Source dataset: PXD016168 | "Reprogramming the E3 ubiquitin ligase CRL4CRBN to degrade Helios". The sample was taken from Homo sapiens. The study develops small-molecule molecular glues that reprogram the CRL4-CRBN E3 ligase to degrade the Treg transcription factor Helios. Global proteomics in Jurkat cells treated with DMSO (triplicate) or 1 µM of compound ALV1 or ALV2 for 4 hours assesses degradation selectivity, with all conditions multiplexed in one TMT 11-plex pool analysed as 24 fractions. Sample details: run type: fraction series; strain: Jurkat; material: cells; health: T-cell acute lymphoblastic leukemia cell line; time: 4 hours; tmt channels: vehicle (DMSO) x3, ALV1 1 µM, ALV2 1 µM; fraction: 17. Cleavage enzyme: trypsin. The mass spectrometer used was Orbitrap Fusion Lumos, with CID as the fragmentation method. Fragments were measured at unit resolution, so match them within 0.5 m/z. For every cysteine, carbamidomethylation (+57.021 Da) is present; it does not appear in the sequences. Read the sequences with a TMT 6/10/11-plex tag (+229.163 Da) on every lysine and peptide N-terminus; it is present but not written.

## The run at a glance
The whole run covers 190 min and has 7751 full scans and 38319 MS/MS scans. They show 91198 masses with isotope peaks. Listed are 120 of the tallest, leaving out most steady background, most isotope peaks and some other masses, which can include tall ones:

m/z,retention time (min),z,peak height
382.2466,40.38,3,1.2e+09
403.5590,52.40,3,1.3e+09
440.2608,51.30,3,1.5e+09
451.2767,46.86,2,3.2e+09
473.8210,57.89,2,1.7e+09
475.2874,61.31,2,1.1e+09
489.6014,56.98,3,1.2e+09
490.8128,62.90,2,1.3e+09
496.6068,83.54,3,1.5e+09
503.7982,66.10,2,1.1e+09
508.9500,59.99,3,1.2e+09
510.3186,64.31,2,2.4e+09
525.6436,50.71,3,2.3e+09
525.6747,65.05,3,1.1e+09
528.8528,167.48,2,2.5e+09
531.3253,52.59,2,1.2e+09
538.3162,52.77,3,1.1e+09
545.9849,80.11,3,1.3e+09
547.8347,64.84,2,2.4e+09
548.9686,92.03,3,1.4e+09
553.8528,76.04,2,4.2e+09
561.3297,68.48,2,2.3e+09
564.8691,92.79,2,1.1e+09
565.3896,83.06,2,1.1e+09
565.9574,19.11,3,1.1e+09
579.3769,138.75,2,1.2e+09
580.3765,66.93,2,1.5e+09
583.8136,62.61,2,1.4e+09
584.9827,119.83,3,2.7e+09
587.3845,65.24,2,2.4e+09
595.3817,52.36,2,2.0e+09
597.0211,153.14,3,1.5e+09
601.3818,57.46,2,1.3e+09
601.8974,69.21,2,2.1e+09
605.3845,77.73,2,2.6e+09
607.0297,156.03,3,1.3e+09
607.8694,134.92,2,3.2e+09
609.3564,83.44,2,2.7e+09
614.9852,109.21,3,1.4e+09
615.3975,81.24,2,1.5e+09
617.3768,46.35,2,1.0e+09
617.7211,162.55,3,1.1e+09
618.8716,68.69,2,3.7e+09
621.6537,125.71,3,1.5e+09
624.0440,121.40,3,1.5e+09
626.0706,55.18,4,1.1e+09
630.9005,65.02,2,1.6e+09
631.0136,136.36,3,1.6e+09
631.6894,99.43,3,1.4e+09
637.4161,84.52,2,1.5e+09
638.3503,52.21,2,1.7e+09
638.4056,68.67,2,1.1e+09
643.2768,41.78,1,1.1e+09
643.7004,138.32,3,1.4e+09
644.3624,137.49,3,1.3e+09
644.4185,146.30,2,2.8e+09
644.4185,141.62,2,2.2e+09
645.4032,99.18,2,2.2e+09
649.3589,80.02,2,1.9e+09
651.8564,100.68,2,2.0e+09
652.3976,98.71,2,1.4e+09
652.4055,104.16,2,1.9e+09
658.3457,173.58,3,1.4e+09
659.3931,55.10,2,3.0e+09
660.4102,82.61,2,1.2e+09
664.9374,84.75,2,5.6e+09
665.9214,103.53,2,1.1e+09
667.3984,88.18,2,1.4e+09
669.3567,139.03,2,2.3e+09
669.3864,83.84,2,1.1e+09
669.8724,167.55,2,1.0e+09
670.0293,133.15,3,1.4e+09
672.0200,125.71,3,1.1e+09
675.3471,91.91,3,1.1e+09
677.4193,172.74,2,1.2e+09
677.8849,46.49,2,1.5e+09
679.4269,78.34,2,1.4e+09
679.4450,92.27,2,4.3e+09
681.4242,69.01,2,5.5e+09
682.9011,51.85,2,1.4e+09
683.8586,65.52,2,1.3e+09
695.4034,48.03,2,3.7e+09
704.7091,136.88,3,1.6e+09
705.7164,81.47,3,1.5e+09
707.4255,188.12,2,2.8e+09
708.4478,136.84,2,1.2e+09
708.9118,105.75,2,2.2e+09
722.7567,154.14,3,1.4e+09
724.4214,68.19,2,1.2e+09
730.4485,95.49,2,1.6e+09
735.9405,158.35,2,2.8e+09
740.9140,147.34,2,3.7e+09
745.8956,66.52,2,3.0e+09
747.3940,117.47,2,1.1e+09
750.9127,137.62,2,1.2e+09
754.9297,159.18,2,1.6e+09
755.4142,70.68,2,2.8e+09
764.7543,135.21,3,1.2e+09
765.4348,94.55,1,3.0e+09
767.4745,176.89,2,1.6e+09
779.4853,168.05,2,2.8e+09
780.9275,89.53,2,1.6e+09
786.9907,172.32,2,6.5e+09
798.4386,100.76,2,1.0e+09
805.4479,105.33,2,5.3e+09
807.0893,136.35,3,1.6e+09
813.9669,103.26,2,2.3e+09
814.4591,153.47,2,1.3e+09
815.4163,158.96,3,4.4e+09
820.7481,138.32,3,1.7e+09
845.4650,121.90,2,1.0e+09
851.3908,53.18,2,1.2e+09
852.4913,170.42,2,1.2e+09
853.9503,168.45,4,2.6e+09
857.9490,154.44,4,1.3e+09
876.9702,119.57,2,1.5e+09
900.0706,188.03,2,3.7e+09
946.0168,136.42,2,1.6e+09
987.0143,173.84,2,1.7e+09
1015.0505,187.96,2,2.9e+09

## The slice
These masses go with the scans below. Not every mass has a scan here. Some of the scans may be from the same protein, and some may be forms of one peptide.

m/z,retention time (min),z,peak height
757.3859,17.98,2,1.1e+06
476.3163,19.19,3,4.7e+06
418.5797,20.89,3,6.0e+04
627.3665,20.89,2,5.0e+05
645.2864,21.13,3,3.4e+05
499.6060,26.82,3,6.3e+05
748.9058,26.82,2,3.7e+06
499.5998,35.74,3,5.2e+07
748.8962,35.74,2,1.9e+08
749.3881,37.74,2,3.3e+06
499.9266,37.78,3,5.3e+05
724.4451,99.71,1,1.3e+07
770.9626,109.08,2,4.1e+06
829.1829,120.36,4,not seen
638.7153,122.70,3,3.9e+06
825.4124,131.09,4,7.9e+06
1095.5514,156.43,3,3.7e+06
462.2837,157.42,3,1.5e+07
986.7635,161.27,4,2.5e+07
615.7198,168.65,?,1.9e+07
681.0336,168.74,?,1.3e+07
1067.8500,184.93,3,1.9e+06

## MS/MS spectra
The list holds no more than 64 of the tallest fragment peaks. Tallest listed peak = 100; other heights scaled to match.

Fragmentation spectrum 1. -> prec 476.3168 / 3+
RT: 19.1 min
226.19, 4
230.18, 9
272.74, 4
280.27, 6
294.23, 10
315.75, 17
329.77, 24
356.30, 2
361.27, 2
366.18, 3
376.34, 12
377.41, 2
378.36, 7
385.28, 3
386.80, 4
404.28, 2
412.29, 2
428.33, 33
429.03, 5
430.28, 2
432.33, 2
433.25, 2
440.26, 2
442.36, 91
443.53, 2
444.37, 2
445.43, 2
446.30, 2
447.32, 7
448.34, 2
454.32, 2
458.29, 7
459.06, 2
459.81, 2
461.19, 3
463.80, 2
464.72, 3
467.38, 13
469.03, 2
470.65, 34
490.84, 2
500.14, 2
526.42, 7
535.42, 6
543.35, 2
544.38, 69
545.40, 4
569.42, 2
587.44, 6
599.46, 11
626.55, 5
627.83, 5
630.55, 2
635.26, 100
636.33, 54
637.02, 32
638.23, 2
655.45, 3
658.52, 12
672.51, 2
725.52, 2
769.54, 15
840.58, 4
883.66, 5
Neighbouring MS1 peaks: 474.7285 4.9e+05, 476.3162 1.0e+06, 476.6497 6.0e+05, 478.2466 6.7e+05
Assignment: KAPQPAK
Confidence in the match: very strong, 99%
Other candidates: -
From: Protein deacetylase HDAC6 (HDAC6, Q9UBN7)
Explained peaks: y(1) at 376.34, y(2) at 447.32, y(3) at 544.38, y(3)++ at 272.74, y(4) at 672.51, y(5) at 769.54, y(5)++ at 385.28, y(6) at 840.58, b(1) at 587.44, b(1)++ at 294.23, b(2) at 658.52, b(2)++ at 329.77, b(3)++ at 378.36, b(4) at 883.66, b(4)++ at 442.36, y(4)-NH3 at 655.45, precursor-H2O+++ at 470.65, y(1) M+1 at 377.41, y(2) M+1 at 448.34, y(3) M+1 at 545.40

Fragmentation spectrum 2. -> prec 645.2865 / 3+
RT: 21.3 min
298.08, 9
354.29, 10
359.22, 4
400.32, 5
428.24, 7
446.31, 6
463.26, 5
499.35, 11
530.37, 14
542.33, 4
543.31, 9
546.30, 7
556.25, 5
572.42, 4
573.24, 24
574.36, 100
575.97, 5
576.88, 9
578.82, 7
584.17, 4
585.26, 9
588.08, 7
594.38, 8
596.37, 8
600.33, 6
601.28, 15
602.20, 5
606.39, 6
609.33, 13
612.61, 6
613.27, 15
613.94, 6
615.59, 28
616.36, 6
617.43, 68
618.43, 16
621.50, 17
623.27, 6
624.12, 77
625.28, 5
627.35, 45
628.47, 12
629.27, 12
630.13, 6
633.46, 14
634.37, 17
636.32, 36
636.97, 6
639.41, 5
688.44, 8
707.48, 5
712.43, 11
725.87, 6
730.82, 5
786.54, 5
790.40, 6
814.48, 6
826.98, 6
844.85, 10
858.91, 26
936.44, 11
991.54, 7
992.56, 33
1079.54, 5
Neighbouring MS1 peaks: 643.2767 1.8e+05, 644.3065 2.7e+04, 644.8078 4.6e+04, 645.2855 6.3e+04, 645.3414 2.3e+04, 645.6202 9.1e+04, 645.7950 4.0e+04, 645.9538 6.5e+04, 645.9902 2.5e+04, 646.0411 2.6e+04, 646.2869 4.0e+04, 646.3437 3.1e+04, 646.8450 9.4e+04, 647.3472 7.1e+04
Assignment: unknown

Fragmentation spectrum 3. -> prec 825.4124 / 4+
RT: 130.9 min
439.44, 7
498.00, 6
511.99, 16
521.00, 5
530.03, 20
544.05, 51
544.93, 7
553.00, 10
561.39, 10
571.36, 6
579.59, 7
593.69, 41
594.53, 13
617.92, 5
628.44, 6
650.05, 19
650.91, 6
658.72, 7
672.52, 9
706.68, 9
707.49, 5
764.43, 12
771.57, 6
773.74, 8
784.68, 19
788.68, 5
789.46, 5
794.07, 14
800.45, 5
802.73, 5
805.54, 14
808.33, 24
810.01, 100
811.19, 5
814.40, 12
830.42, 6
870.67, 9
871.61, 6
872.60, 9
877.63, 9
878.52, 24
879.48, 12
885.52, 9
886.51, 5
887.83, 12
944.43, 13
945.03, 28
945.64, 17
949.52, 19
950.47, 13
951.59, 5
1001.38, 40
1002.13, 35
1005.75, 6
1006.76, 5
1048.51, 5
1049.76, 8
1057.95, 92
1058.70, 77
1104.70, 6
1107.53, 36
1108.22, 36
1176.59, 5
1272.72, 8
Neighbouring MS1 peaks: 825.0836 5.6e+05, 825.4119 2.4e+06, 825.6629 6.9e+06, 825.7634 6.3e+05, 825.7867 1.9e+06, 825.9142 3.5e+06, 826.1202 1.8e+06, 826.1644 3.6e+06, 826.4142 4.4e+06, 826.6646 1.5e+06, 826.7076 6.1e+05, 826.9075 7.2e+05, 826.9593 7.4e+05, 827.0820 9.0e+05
Assignment: EEM(ox)QDAHVILNDITEECRPPSSLITR
Confidence in the match: strong, 90%
Other candidates: -
From: Integrin-linked kinase-associated serine/threonine phosphatase 2C (ILKAP, Q9H0C8)
Explained peaks: y(8) at 870.67, y(15)++ at 887.83, y(16)++ at 944.43, y(17)++ at 1001.38, y(18)++ at 1057.95, y(19)++ at 1107.53, b(6) at 949.52, b(7)++ at 544.05, b(9)++ at 650.05, b(10)++ at 706.68, b(13)++ at 877.63, y(5)-H2O at 571.36, y(13)-H2O++ at 764.43, b(8)++ or y(10)++ at 593.69, y(13)++ or y(7) at 773.74, b(5) or y(15)-H2O++ at 878.52, b(6) M+1 at 950.47

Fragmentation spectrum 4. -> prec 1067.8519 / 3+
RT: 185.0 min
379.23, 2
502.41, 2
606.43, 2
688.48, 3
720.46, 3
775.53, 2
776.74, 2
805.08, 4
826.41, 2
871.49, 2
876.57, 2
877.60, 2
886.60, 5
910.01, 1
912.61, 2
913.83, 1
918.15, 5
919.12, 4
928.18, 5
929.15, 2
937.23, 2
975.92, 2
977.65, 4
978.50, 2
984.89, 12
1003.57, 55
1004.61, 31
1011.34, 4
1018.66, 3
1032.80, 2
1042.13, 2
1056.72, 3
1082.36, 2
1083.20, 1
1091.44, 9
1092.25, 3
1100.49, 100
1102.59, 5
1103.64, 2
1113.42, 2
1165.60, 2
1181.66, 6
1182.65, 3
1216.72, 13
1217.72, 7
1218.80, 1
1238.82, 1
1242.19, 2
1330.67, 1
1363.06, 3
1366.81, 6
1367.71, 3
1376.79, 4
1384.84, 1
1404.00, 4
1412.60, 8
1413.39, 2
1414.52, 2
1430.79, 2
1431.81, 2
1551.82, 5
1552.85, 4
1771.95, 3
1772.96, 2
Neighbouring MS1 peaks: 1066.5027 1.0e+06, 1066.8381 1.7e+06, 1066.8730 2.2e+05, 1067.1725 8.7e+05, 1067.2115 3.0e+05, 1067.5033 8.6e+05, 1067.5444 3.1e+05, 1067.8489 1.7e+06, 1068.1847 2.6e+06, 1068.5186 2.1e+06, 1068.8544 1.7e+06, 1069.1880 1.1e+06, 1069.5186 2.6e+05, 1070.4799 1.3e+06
Assignment: ASNWSTTGFGQGQGYTINVPWNQVGM(ox)R
Confidence in the match: very strong, 99%
Other candidates: -
From: Protein deacetylase HDAC6 (HDAC6, Q9UBN7)
Explained peaks: y(3) at 379.23, y(5) at 606.43, y(6) at 720.46, y(8) at 1003.57, y(9) at 1102.59, y(10) at 1216.72, y(12) at 1430.79, y(18)++ at 1011.34, y(20)++ at 1113.42, b(3) at 502.41, b(4) at 688.48, b(5) at 775.53, b(6) at 876.57, b(7) at 977.65, b(9) at 1181.66, b(11) at 1366.81, b(13) at 1551.82, b(14)++ at 805.08, b(15) at 1771.95, b(15)++ at 886.60, b(16)++ at 937.23, b(19)++ at 1100.49, b(16)-H2O++ at 928.18, b(17)-H2O++ at 984.89, b(19)-H2O++ at 1091.44, b(25)-H2O++ at 1431.81, b(7) M+1 at 978.50, y(8) M+1 at 1004.61, y(9) M+1 at 1103.64, b(9) M+1 at 1182.65, y(10) M+1 at 1217.72, b(11) M+1 at 1367.71, b(13) M+1 at 1552.85, b(15) M+1 at 1772.96

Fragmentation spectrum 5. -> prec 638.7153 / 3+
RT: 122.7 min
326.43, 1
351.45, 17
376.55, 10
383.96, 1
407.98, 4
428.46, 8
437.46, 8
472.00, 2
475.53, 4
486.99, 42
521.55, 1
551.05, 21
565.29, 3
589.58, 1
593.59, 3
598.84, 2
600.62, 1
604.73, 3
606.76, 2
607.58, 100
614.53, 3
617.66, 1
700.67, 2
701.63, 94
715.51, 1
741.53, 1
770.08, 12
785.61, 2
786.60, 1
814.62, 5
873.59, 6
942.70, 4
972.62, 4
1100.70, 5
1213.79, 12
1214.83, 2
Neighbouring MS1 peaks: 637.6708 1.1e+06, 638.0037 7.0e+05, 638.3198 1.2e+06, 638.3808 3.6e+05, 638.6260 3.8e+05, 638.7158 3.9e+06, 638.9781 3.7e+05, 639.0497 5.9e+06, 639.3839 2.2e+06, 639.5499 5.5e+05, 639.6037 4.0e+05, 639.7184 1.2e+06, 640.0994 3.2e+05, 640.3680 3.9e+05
Assignment: STPVTSAVQIPEVK
Confidence in the match: very strong, 99%
Other candidates: -
From: Zinc finger RNA-binding protein (ZFR, Q96KR1)
Explained peaks: y(1) at 376.55, y(2) at 475.53, y(4) at 701.63, y(4)++ at 351.45, y(5) at 814.62, y(5)++ at 407.98, y(6) at 942.70, y(6)++ at 472.00, y(11)++ at 700.67, b(4) at 614.53, b(5) at 715.51, b(7) at 873.59, b(7)++ at 437.46, b(8) at 972.62, b(8)++ at 486.99, b(9) at 1100.70, b(9)++ at 551.05, b(10) at 1213.79, b(10)++ at 607.58, b(13)++ at 770.08, b(7)-H2O++ at 428.46, b(10) M+1 at 1214.83

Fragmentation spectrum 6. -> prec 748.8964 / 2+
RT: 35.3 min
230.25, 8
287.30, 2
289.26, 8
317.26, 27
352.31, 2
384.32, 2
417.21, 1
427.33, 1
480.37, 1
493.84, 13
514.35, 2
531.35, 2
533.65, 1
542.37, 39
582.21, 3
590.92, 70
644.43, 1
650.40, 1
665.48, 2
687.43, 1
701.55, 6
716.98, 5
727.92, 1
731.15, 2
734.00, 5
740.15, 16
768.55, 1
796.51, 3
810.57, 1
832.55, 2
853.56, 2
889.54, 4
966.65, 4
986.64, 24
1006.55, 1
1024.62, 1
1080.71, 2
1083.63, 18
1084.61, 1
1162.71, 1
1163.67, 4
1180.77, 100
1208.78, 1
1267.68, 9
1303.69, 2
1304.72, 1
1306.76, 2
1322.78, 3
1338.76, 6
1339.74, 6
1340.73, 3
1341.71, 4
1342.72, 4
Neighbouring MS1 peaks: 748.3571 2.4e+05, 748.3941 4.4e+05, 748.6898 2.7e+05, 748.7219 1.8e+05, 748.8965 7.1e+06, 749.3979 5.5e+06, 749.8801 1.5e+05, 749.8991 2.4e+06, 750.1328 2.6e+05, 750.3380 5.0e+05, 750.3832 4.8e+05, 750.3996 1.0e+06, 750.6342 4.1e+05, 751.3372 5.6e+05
Assignment: SPPPGMGLNQNR
Confidence in the match: very strong, 99%
Other candidates: -
From: Splicing factor, proline- and glutamine-rich (SFPQ, P23246)
Explained peaks: y(4) at 531.35, y(5) at 644.43, y(6) at 701.55, y(7) at 832.55, y(8) at 889.54, y(9) at 986.64, y(9)++ at 493.84, y(10) at 1083.63, y(10)++ at 542.37, y(11) at 1180.77, y(11)++ at 590.92, b(1) at 317.26, b(5) at 665.48, b(6) at 796.51, b(7) at 853.56, b(8) at 966.65, b(9) at 1080.71, b(11) at 1322.78, y(11)-NH3 at 1163.67, y(2) or a(1) at 289.26, precursor-H2O++ at 740.15, y(10) M+1 at 1084.61

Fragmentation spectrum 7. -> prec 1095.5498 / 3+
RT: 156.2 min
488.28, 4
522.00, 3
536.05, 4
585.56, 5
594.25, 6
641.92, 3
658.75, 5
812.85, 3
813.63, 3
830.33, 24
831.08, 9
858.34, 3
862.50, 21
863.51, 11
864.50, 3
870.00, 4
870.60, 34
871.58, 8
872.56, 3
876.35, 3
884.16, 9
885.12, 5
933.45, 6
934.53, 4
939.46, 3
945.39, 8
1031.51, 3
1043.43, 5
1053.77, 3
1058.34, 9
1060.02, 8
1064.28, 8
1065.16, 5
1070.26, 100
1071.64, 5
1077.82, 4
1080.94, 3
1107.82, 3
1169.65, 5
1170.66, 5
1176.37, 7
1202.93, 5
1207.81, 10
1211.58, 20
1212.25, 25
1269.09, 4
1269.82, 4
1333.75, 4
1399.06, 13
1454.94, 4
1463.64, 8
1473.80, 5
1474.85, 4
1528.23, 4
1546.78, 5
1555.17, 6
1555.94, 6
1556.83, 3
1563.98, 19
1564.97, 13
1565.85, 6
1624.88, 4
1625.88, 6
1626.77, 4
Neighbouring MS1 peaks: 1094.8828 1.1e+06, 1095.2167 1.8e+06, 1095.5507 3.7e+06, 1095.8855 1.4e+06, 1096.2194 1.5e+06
Assignment: EEMQDAHVILN(deam)DITEECRPPSSLITR as its M+1 isotope
Confidence in the match: moderate, 75%
Other candidates: EEMQDAHVILNDITEECRPPSSLITR as its M+2 isotope (very weak, 15%)
The 1 Da shift has two readings: isotope or deamidation.
From: Integrin-linked kinase-associated serine/threonine phosphatase 2C (ILKAP, Q9H0C8)
Explained peaks, taking the likeliest candidate: y(8) at 870.60, y(14)++ at 830.33, y(16)++ at 945.39, y(18)++ at 1058.34, y(19)++ at 1107.82, y(20)++ at 1176.37, y(21)++ at 1211.58, y(24)++ at 1399.06, y(25)++ at 1463.64, b(2) at 488.28, b(5) at 862.50, b(6) at 933.45, b(9)++ at 641.92, b(12) at 1625.88, b(13)++ at 870.00, b(18)++ at 1207.81, b(5) M+1 at 863.51, y(8) M+1 at 871.58, b(6) M+1 at 934.53, b(12) M+1 at 1626.77

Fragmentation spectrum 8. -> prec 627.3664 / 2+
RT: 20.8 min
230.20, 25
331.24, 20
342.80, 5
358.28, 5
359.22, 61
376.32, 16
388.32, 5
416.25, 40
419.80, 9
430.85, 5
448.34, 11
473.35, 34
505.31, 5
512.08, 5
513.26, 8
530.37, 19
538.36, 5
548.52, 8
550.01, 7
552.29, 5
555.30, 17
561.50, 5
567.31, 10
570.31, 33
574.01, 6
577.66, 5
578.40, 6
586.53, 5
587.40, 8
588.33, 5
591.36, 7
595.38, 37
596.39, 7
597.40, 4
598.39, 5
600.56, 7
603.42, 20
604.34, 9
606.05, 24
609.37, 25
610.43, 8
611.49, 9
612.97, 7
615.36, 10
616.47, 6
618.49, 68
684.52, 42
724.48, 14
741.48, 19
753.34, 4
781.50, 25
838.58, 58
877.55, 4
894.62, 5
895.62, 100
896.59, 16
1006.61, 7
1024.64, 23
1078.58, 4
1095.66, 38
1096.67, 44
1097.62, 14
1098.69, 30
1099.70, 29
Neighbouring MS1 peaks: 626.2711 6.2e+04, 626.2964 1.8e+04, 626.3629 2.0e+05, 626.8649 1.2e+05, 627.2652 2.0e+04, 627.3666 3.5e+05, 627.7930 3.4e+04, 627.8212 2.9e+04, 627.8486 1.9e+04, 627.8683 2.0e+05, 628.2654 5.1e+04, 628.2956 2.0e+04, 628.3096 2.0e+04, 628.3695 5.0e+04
Assignment: Q(deam)GPGPGGPK
Confidence in the match: very strong, 99%
Other candidates: -
From: Splicing factor, proline- and glutamine-rich (SFPQ, P23246)
Explained peaks: y(1) at 376.32, y(2) at 473.35, y(3) at 530.37, y(4) at 587.40, y(5) at 684.52, y(5)++ at 342.80, y(6) at 741.48, y(7) at 838.58, y(7)++ at 419.80, y(8) at 895.62, y(8)++ at 448.34, b(1) at 359.22, b(2) at 416.25, b(4) at 570.31, b(7) at 781.50, y(1)-H2O at 358.28, y(8)-H2O at 877.55, b(4)-H2O at 552.29, a(1) at 331.24, a(2) at 388.32, b(6) or y(6)-NH3 at 724.48, precursor-H2O++ at 618.49, y(8) M+1 at 896.59

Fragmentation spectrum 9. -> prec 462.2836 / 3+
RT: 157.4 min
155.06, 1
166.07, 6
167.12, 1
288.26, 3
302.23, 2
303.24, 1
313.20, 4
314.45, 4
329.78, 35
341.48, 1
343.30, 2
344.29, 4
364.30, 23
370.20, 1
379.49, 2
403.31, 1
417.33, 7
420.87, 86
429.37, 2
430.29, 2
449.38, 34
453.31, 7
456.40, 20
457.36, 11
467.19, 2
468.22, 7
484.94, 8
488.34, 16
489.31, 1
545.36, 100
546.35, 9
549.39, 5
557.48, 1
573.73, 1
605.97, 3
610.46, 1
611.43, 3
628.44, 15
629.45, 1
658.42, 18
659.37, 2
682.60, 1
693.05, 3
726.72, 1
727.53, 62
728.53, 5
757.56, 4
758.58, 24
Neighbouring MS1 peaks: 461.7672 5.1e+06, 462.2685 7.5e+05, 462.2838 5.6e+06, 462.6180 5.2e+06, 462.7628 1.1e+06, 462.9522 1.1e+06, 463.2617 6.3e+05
Assignment: LVDAVLGAEIR
Confidence in the match: very strong, 99%
Other candidates: -
From: Protein deacetylase HDAC6 (HDAC6, Q9UBN7)
Explained peaks: y(2) at 288.26, y(3) at 417.33, y(4) at 488.34, y(5) at 545.36, y(6) at 658.42, y(6)++ at 329.78, y(7) at 757.56, y(7)++ at 379.49, b(1) at 343.30, b(4) at 628.44, b(5) at 727.53, b(5)++ at 364.30, b(6)++ at 420.87, b(7)++ at 449.38, b(8)++ at 484.94, b(9)++ at 549.39, b(10)++ at 605.97, precursor-H2O+++ at 456.40, y(4) M+1 at 489.31, y(5) M+1 at 546.35, b(4) M+1 at 629.45, y(6) M+1 at 659.37, b(5) M+1 at 728.53

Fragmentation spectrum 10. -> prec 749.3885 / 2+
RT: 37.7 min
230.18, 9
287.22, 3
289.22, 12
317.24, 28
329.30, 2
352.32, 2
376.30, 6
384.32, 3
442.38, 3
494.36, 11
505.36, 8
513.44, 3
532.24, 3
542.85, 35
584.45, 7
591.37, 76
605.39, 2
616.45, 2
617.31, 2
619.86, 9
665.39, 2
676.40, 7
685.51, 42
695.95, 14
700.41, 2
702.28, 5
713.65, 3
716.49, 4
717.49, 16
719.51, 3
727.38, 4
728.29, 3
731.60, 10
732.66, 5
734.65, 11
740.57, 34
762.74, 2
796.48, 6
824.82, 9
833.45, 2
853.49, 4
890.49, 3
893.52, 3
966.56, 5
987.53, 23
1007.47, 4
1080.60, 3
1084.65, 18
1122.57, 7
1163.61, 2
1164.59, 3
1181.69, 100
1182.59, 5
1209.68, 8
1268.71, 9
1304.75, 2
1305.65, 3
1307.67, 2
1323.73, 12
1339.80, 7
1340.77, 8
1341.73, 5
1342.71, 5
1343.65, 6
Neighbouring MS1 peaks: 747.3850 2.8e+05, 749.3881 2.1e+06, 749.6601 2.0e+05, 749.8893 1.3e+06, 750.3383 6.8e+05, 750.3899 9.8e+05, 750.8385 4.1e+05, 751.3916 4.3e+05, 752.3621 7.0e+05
Compared with scan 6, the neutral mass is about 0.98 Da heavier. Shared peaks include scan 6's b(1), b(5), b(6), b(7), b(8), b(9), y(10)++ and y(11)++.
Assignment: SPPPGMGLNQ(deam)NR
Confidence in the match: strong, 95%
Other candidates: -
From: Splicing factor, proline- and glutamine-rich (SFPQ, P23246)
Explained peaks: y(4) at 532.24, y(7) at 833.45, y(8) at 890.49, y(9) at 987.53, y(10) at 1084.65, y(10)++ at 542.85, y(11) at 1181.69, y(11)++ at 591.37, b(1) at 317.24, b(5) at 665.39, b(6) at 796.48, b(7) at 853.49, b(8) at 966.56, b(9) at 1080.60, b(10) at 1209.68, b(11) at 1323.73, y(11)-H2O at 1163.61, y(11)-NH3 at 1164.59, b(11)-H2O at 1305.65, y(2) or a(1) at 289.22, y(9)++ or b(3)-NH3 at 494.36, precursor-H2O++ at 740.57, y(11) M+1 at 1182.59

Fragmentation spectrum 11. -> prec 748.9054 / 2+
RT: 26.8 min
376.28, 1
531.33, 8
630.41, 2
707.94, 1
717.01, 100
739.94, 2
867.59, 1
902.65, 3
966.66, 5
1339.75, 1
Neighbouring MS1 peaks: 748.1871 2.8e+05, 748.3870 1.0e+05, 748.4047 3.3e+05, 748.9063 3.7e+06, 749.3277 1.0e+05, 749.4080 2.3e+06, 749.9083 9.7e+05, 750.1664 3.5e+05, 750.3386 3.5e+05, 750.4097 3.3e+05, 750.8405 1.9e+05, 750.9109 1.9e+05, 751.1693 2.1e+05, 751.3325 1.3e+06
Assignment: EGDVTSGM(ox)VK
Confidence in the match: strong, 90%
Other candidates: -
From: Zinc finger RNA-binding protein (ZFR, Q96KR1)
Explained peaks: y(1) at 376.28, y(6) at 867.59, y(7) at 966.66, b(3) at 531.33, b(4) at 630.41

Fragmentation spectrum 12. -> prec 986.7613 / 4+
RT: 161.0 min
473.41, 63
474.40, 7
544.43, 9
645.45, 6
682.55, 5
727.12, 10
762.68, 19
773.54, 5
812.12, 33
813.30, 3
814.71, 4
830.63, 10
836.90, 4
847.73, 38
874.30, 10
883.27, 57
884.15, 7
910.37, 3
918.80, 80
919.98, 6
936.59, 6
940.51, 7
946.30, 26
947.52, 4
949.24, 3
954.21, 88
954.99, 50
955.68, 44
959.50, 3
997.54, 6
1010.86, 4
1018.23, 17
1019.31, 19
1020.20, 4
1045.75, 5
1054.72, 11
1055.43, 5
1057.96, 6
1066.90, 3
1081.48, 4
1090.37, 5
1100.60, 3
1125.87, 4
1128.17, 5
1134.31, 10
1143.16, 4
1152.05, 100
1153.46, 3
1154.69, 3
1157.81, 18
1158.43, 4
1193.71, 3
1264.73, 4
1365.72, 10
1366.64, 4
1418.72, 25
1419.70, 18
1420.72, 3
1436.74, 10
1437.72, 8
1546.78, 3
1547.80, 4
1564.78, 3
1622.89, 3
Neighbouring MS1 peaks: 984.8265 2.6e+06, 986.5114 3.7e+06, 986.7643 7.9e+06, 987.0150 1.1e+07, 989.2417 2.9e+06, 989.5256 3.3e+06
Assignment: QYYQQPTATAAAVAAAAQPQPSVAETYYQTAPK as its M+1 isotope
Confidence in the match: weak, 50%
Other candidates: QYYQ(deam)QPTATAAAVAAAAQPQPSVAETYYQTAPK (very weak, 15%); QYYQQPTATAAAVAAAAQ(deam)PQPSVAETYYQTAPK (very weak, 10%)
From: Zinc finger RNA-binding protein (ZFR, Q96KR1), if the peptide is right
Explained peaks, taking the likeliest candidate: y(2) at 473.41, y(3) at 544.43, y(4) at 645.45, y(5) at 773.54, y(6) at 936.59, y(16)++ at 1019.31, y(17)++ at 1054.72, y(18)++ at 1090.37, y(19)++ at 1125.87, b(5) at 940.51, b(11)++ at 727.12, b(12)++ at 762.68, b(13) at 1622.89, b(14)++ at 847.73, b(15)++ at 883.27, b(16)++ at 918.80, b(17)++ at 954.21, b(18)++ at 1018.23, b(13)++ or b(4) at 812.12, y(2) M+1 at 474.40

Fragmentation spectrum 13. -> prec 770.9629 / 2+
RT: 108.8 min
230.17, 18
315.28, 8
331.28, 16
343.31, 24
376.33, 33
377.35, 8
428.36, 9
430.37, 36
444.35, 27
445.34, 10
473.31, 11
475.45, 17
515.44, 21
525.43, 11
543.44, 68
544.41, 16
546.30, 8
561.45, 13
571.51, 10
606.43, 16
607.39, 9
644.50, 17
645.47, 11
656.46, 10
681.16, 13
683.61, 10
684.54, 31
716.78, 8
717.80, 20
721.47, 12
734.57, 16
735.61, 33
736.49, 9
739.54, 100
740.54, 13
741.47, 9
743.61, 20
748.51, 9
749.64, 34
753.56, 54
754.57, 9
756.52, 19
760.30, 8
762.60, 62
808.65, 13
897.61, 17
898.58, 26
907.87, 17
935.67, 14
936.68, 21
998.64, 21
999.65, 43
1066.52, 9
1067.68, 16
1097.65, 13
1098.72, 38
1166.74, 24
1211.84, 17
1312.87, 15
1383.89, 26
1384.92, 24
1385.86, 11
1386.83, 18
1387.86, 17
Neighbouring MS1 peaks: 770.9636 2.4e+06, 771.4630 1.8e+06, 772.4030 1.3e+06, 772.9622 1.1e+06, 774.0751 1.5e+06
Assignment: TIVTYQMVK
Confidence in the match: very strong, 99%
Other candidates: -
From: Hypoxia up-regulated protein 1 (HYOU1, Q9Y4L1)
Explained peaks: y(1) at 376.33, y(2) at 475.45, y(3) at 606.43, y(4) at 734.57, y(5) at 897.61, y(6) at 998.64, y(7) at 1097.65, b(1) at 331.28, b(2) at 444.35, b(3) at 543.44, b(4) at 644.50, b(6) at 935.67, b(7) at 1066.52, y(4)-H2O at 716.78, b(3)-H2O at 525.43, a(3) at 515.44, y(1) M+1 at 377.35, b(2) M+1 at 445.34, b(3) M+1 at 544.41

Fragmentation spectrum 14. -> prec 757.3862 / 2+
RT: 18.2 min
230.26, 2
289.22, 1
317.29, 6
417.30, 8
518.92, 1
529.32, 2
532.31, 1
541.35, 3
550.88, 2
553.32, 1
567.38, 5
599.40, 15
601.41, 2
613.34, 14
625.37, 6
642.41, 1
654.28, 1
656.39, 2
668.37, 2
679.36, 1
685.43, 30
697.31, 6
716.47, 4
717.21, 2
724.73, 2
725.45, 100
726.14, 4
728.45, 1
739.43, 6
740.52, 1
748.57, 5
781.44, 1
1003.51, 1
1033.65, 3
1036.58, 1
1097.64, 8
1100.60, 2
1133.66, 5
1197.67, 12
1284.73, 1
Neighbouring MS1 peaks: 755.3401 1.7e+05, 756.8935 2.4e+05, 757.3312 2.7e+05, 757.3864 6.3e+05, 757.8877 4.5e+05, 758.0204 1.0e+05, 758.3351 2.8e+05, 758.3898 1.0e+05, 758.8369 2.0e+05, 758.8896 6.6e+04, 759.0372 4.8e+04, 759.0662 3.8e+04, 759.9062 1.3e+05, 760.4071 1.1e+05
Relative to scan 10, this peptide measures about 16.00 Da heavier. The peaks in common include that scan's b(1) and y(4). Shifted by that mass, divided by the ion's charge: scan 10's y(10)++ to 550.88, y(11) to 1197.67, y(11)++ to 599.40.
Assignment: SPPPGM(ox)GLN(deam)QNR
Confidence in the match: very strong, 98%
Other candidates: -
From: Splicing factor, proline- and glutamine-rich (SFPQ, P23246)
Explained peaks: y(3) at 417.30, y(4) at 532.31, y(10)++ at 550.88, y(11) at 1197.67, y(11)++ at 599.40, b(1) at 317.29, b(9) at 1097.64, y(6)-NH3 at 685.43, precursor-H2O++ at 748.57

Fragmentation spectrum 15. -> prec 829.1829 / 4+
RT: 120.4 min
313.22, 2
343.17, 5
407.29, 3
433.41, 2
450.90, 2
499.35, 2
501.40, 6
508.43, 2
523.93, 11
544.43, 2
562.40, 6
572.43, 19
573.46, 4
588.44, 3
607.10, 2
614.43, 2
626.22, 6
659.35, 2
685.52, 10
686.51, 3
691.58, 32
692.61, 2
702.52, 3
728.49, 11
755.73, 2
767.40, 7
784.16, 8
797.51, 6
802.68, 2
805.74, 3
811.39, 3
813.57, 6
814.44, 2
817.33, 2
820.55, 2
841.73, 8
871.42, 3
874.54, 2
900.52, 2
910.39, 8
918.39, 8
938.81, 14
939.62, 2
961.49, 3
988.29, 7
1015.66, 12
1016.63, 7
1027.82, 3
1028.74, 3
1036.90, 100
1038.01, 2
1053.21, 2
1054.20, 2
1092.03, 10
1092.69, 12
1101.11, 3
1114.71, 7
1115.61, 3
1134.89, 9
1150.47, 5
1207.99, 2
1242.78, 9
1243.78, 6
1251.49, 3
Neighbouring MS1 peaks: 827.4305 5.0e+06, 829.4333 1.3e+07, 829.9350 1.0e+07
Assignment: SLAALQSDVQPVGHDYVEEVRNDEGK
Confidence in the match: very strong, 99%
Other candidates: -
From: Zinc finger RNA-binding protein (ZFR, Q96KR1)
Explained peaks: y(3) at 562.40, y(7)++ at 523.93, y(8)++ at 588.44, y(10)++ at 702.52, y(11)++ at 784.16, y(12)++ at 841.73, y(15)++ at 988.29, y(16)++ at 1036.90, y(16)+++ at 691.58, b(3) at 501.40, b(4) at 572.43, b(5) at 685.52, b(6) at 813.57, b(7) at 900.52, b(8) at 1015.66, b(9) at 1114.71, b(10) at 1242.78, b(19)++ at 1134.89, y(17)-H2O+++ or y(17)-NH3+++ at 728.49, y(14)++ or y(23)+++ at 938.81, y(17)-NH3++ or y(17)-H2O++ at 1092.03, b(4) M+1 at 573.46, b(5) M+1 at 686.51, b(6) M+1 at 814.44, b(8) M+1 at 1016.63, b(9) M+1 at 1115.61, b(10) M+1 at 1243.78

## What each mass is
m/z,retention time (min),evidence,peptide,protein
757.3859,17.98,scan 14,SPPPGM(ox)GLN(deam)QNR,SFPQ
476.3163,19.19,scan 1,KAPQPAK,HDAC6
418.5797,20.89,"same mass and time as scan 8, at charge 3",Q(deam)GPGPGGPK,SFPQ
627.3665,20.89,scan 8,Q(deam)GPGPGGPK,SFPQ
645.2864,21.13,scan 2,unknown,-
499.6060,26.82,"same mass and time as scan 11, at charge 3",EGDVTSGM(ox)VK,ZFR
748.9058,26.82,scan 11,EGDVTSGM(ox)VK,ZFR
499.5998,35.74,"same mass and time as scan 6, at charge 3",SPPPGMGLNQNR,SFPQ
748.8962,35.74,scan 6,SPPPGMGLNQNR,SFPQ
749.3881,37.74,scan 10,SPPPGMGLNQ(deam)NR,SFPQ
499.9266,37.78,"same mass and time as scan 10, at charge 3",SPPPGMGLNQ(deam)NR,SFPQ
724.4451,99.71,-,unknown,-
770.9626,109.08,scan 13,TIVTYQMVK,HYOU1
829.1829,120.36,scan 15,SLAALQSDVQPVGHDYVEEVRNDEGK,ZFR
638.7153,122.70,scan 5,STPVTSAVQIPEVK,ZFR
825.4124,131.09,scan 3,EEM(ox)QDAHVILNDITEECRPPSSLITR,ILKAP
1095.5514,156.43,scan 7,EEMQDAHVILN(deam)DITEECRPPSSLITR as its M+1 isotope (uncertain),ILKAP
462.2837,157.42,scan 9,LVDAVLGAEIR,HDAC6
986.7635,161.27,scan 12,QYYQQPTATAAAVAAAAQPQPSVAETYYQTAPK as its M+1 isotope (only a guess),"ZFR, if the peptide is right"
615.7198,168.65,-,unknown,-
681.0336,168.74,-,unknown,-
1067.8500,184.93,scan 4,ASNWSTTGFGQGQGYTINVPWNQVGM(ox)R,HDAC6

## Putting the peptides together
- Scans 1, 4 and 9: 3 peptides of Protein deacetylase HDAC6 (HDAC6, Q9UBN7). These scans cover residues 194-204, 289-315 and 854-860 of its 1215 residues.
- Scans 5, 11 and 15: 3 peptides of Zinc finger RNA-binding protein (ZFR, Q96KR1). These scans cover residues 528-541, 553-578 and 879-888 of its 1074 residues. Scan 12 may belong here too.
- Scans 6, 8, 10 and 14: 2 peptides of Splicing factor, proline- and glutamine-rich (SFPQ, P23246). These scans cover residues 33-44 and 200-208 of its 707 residues.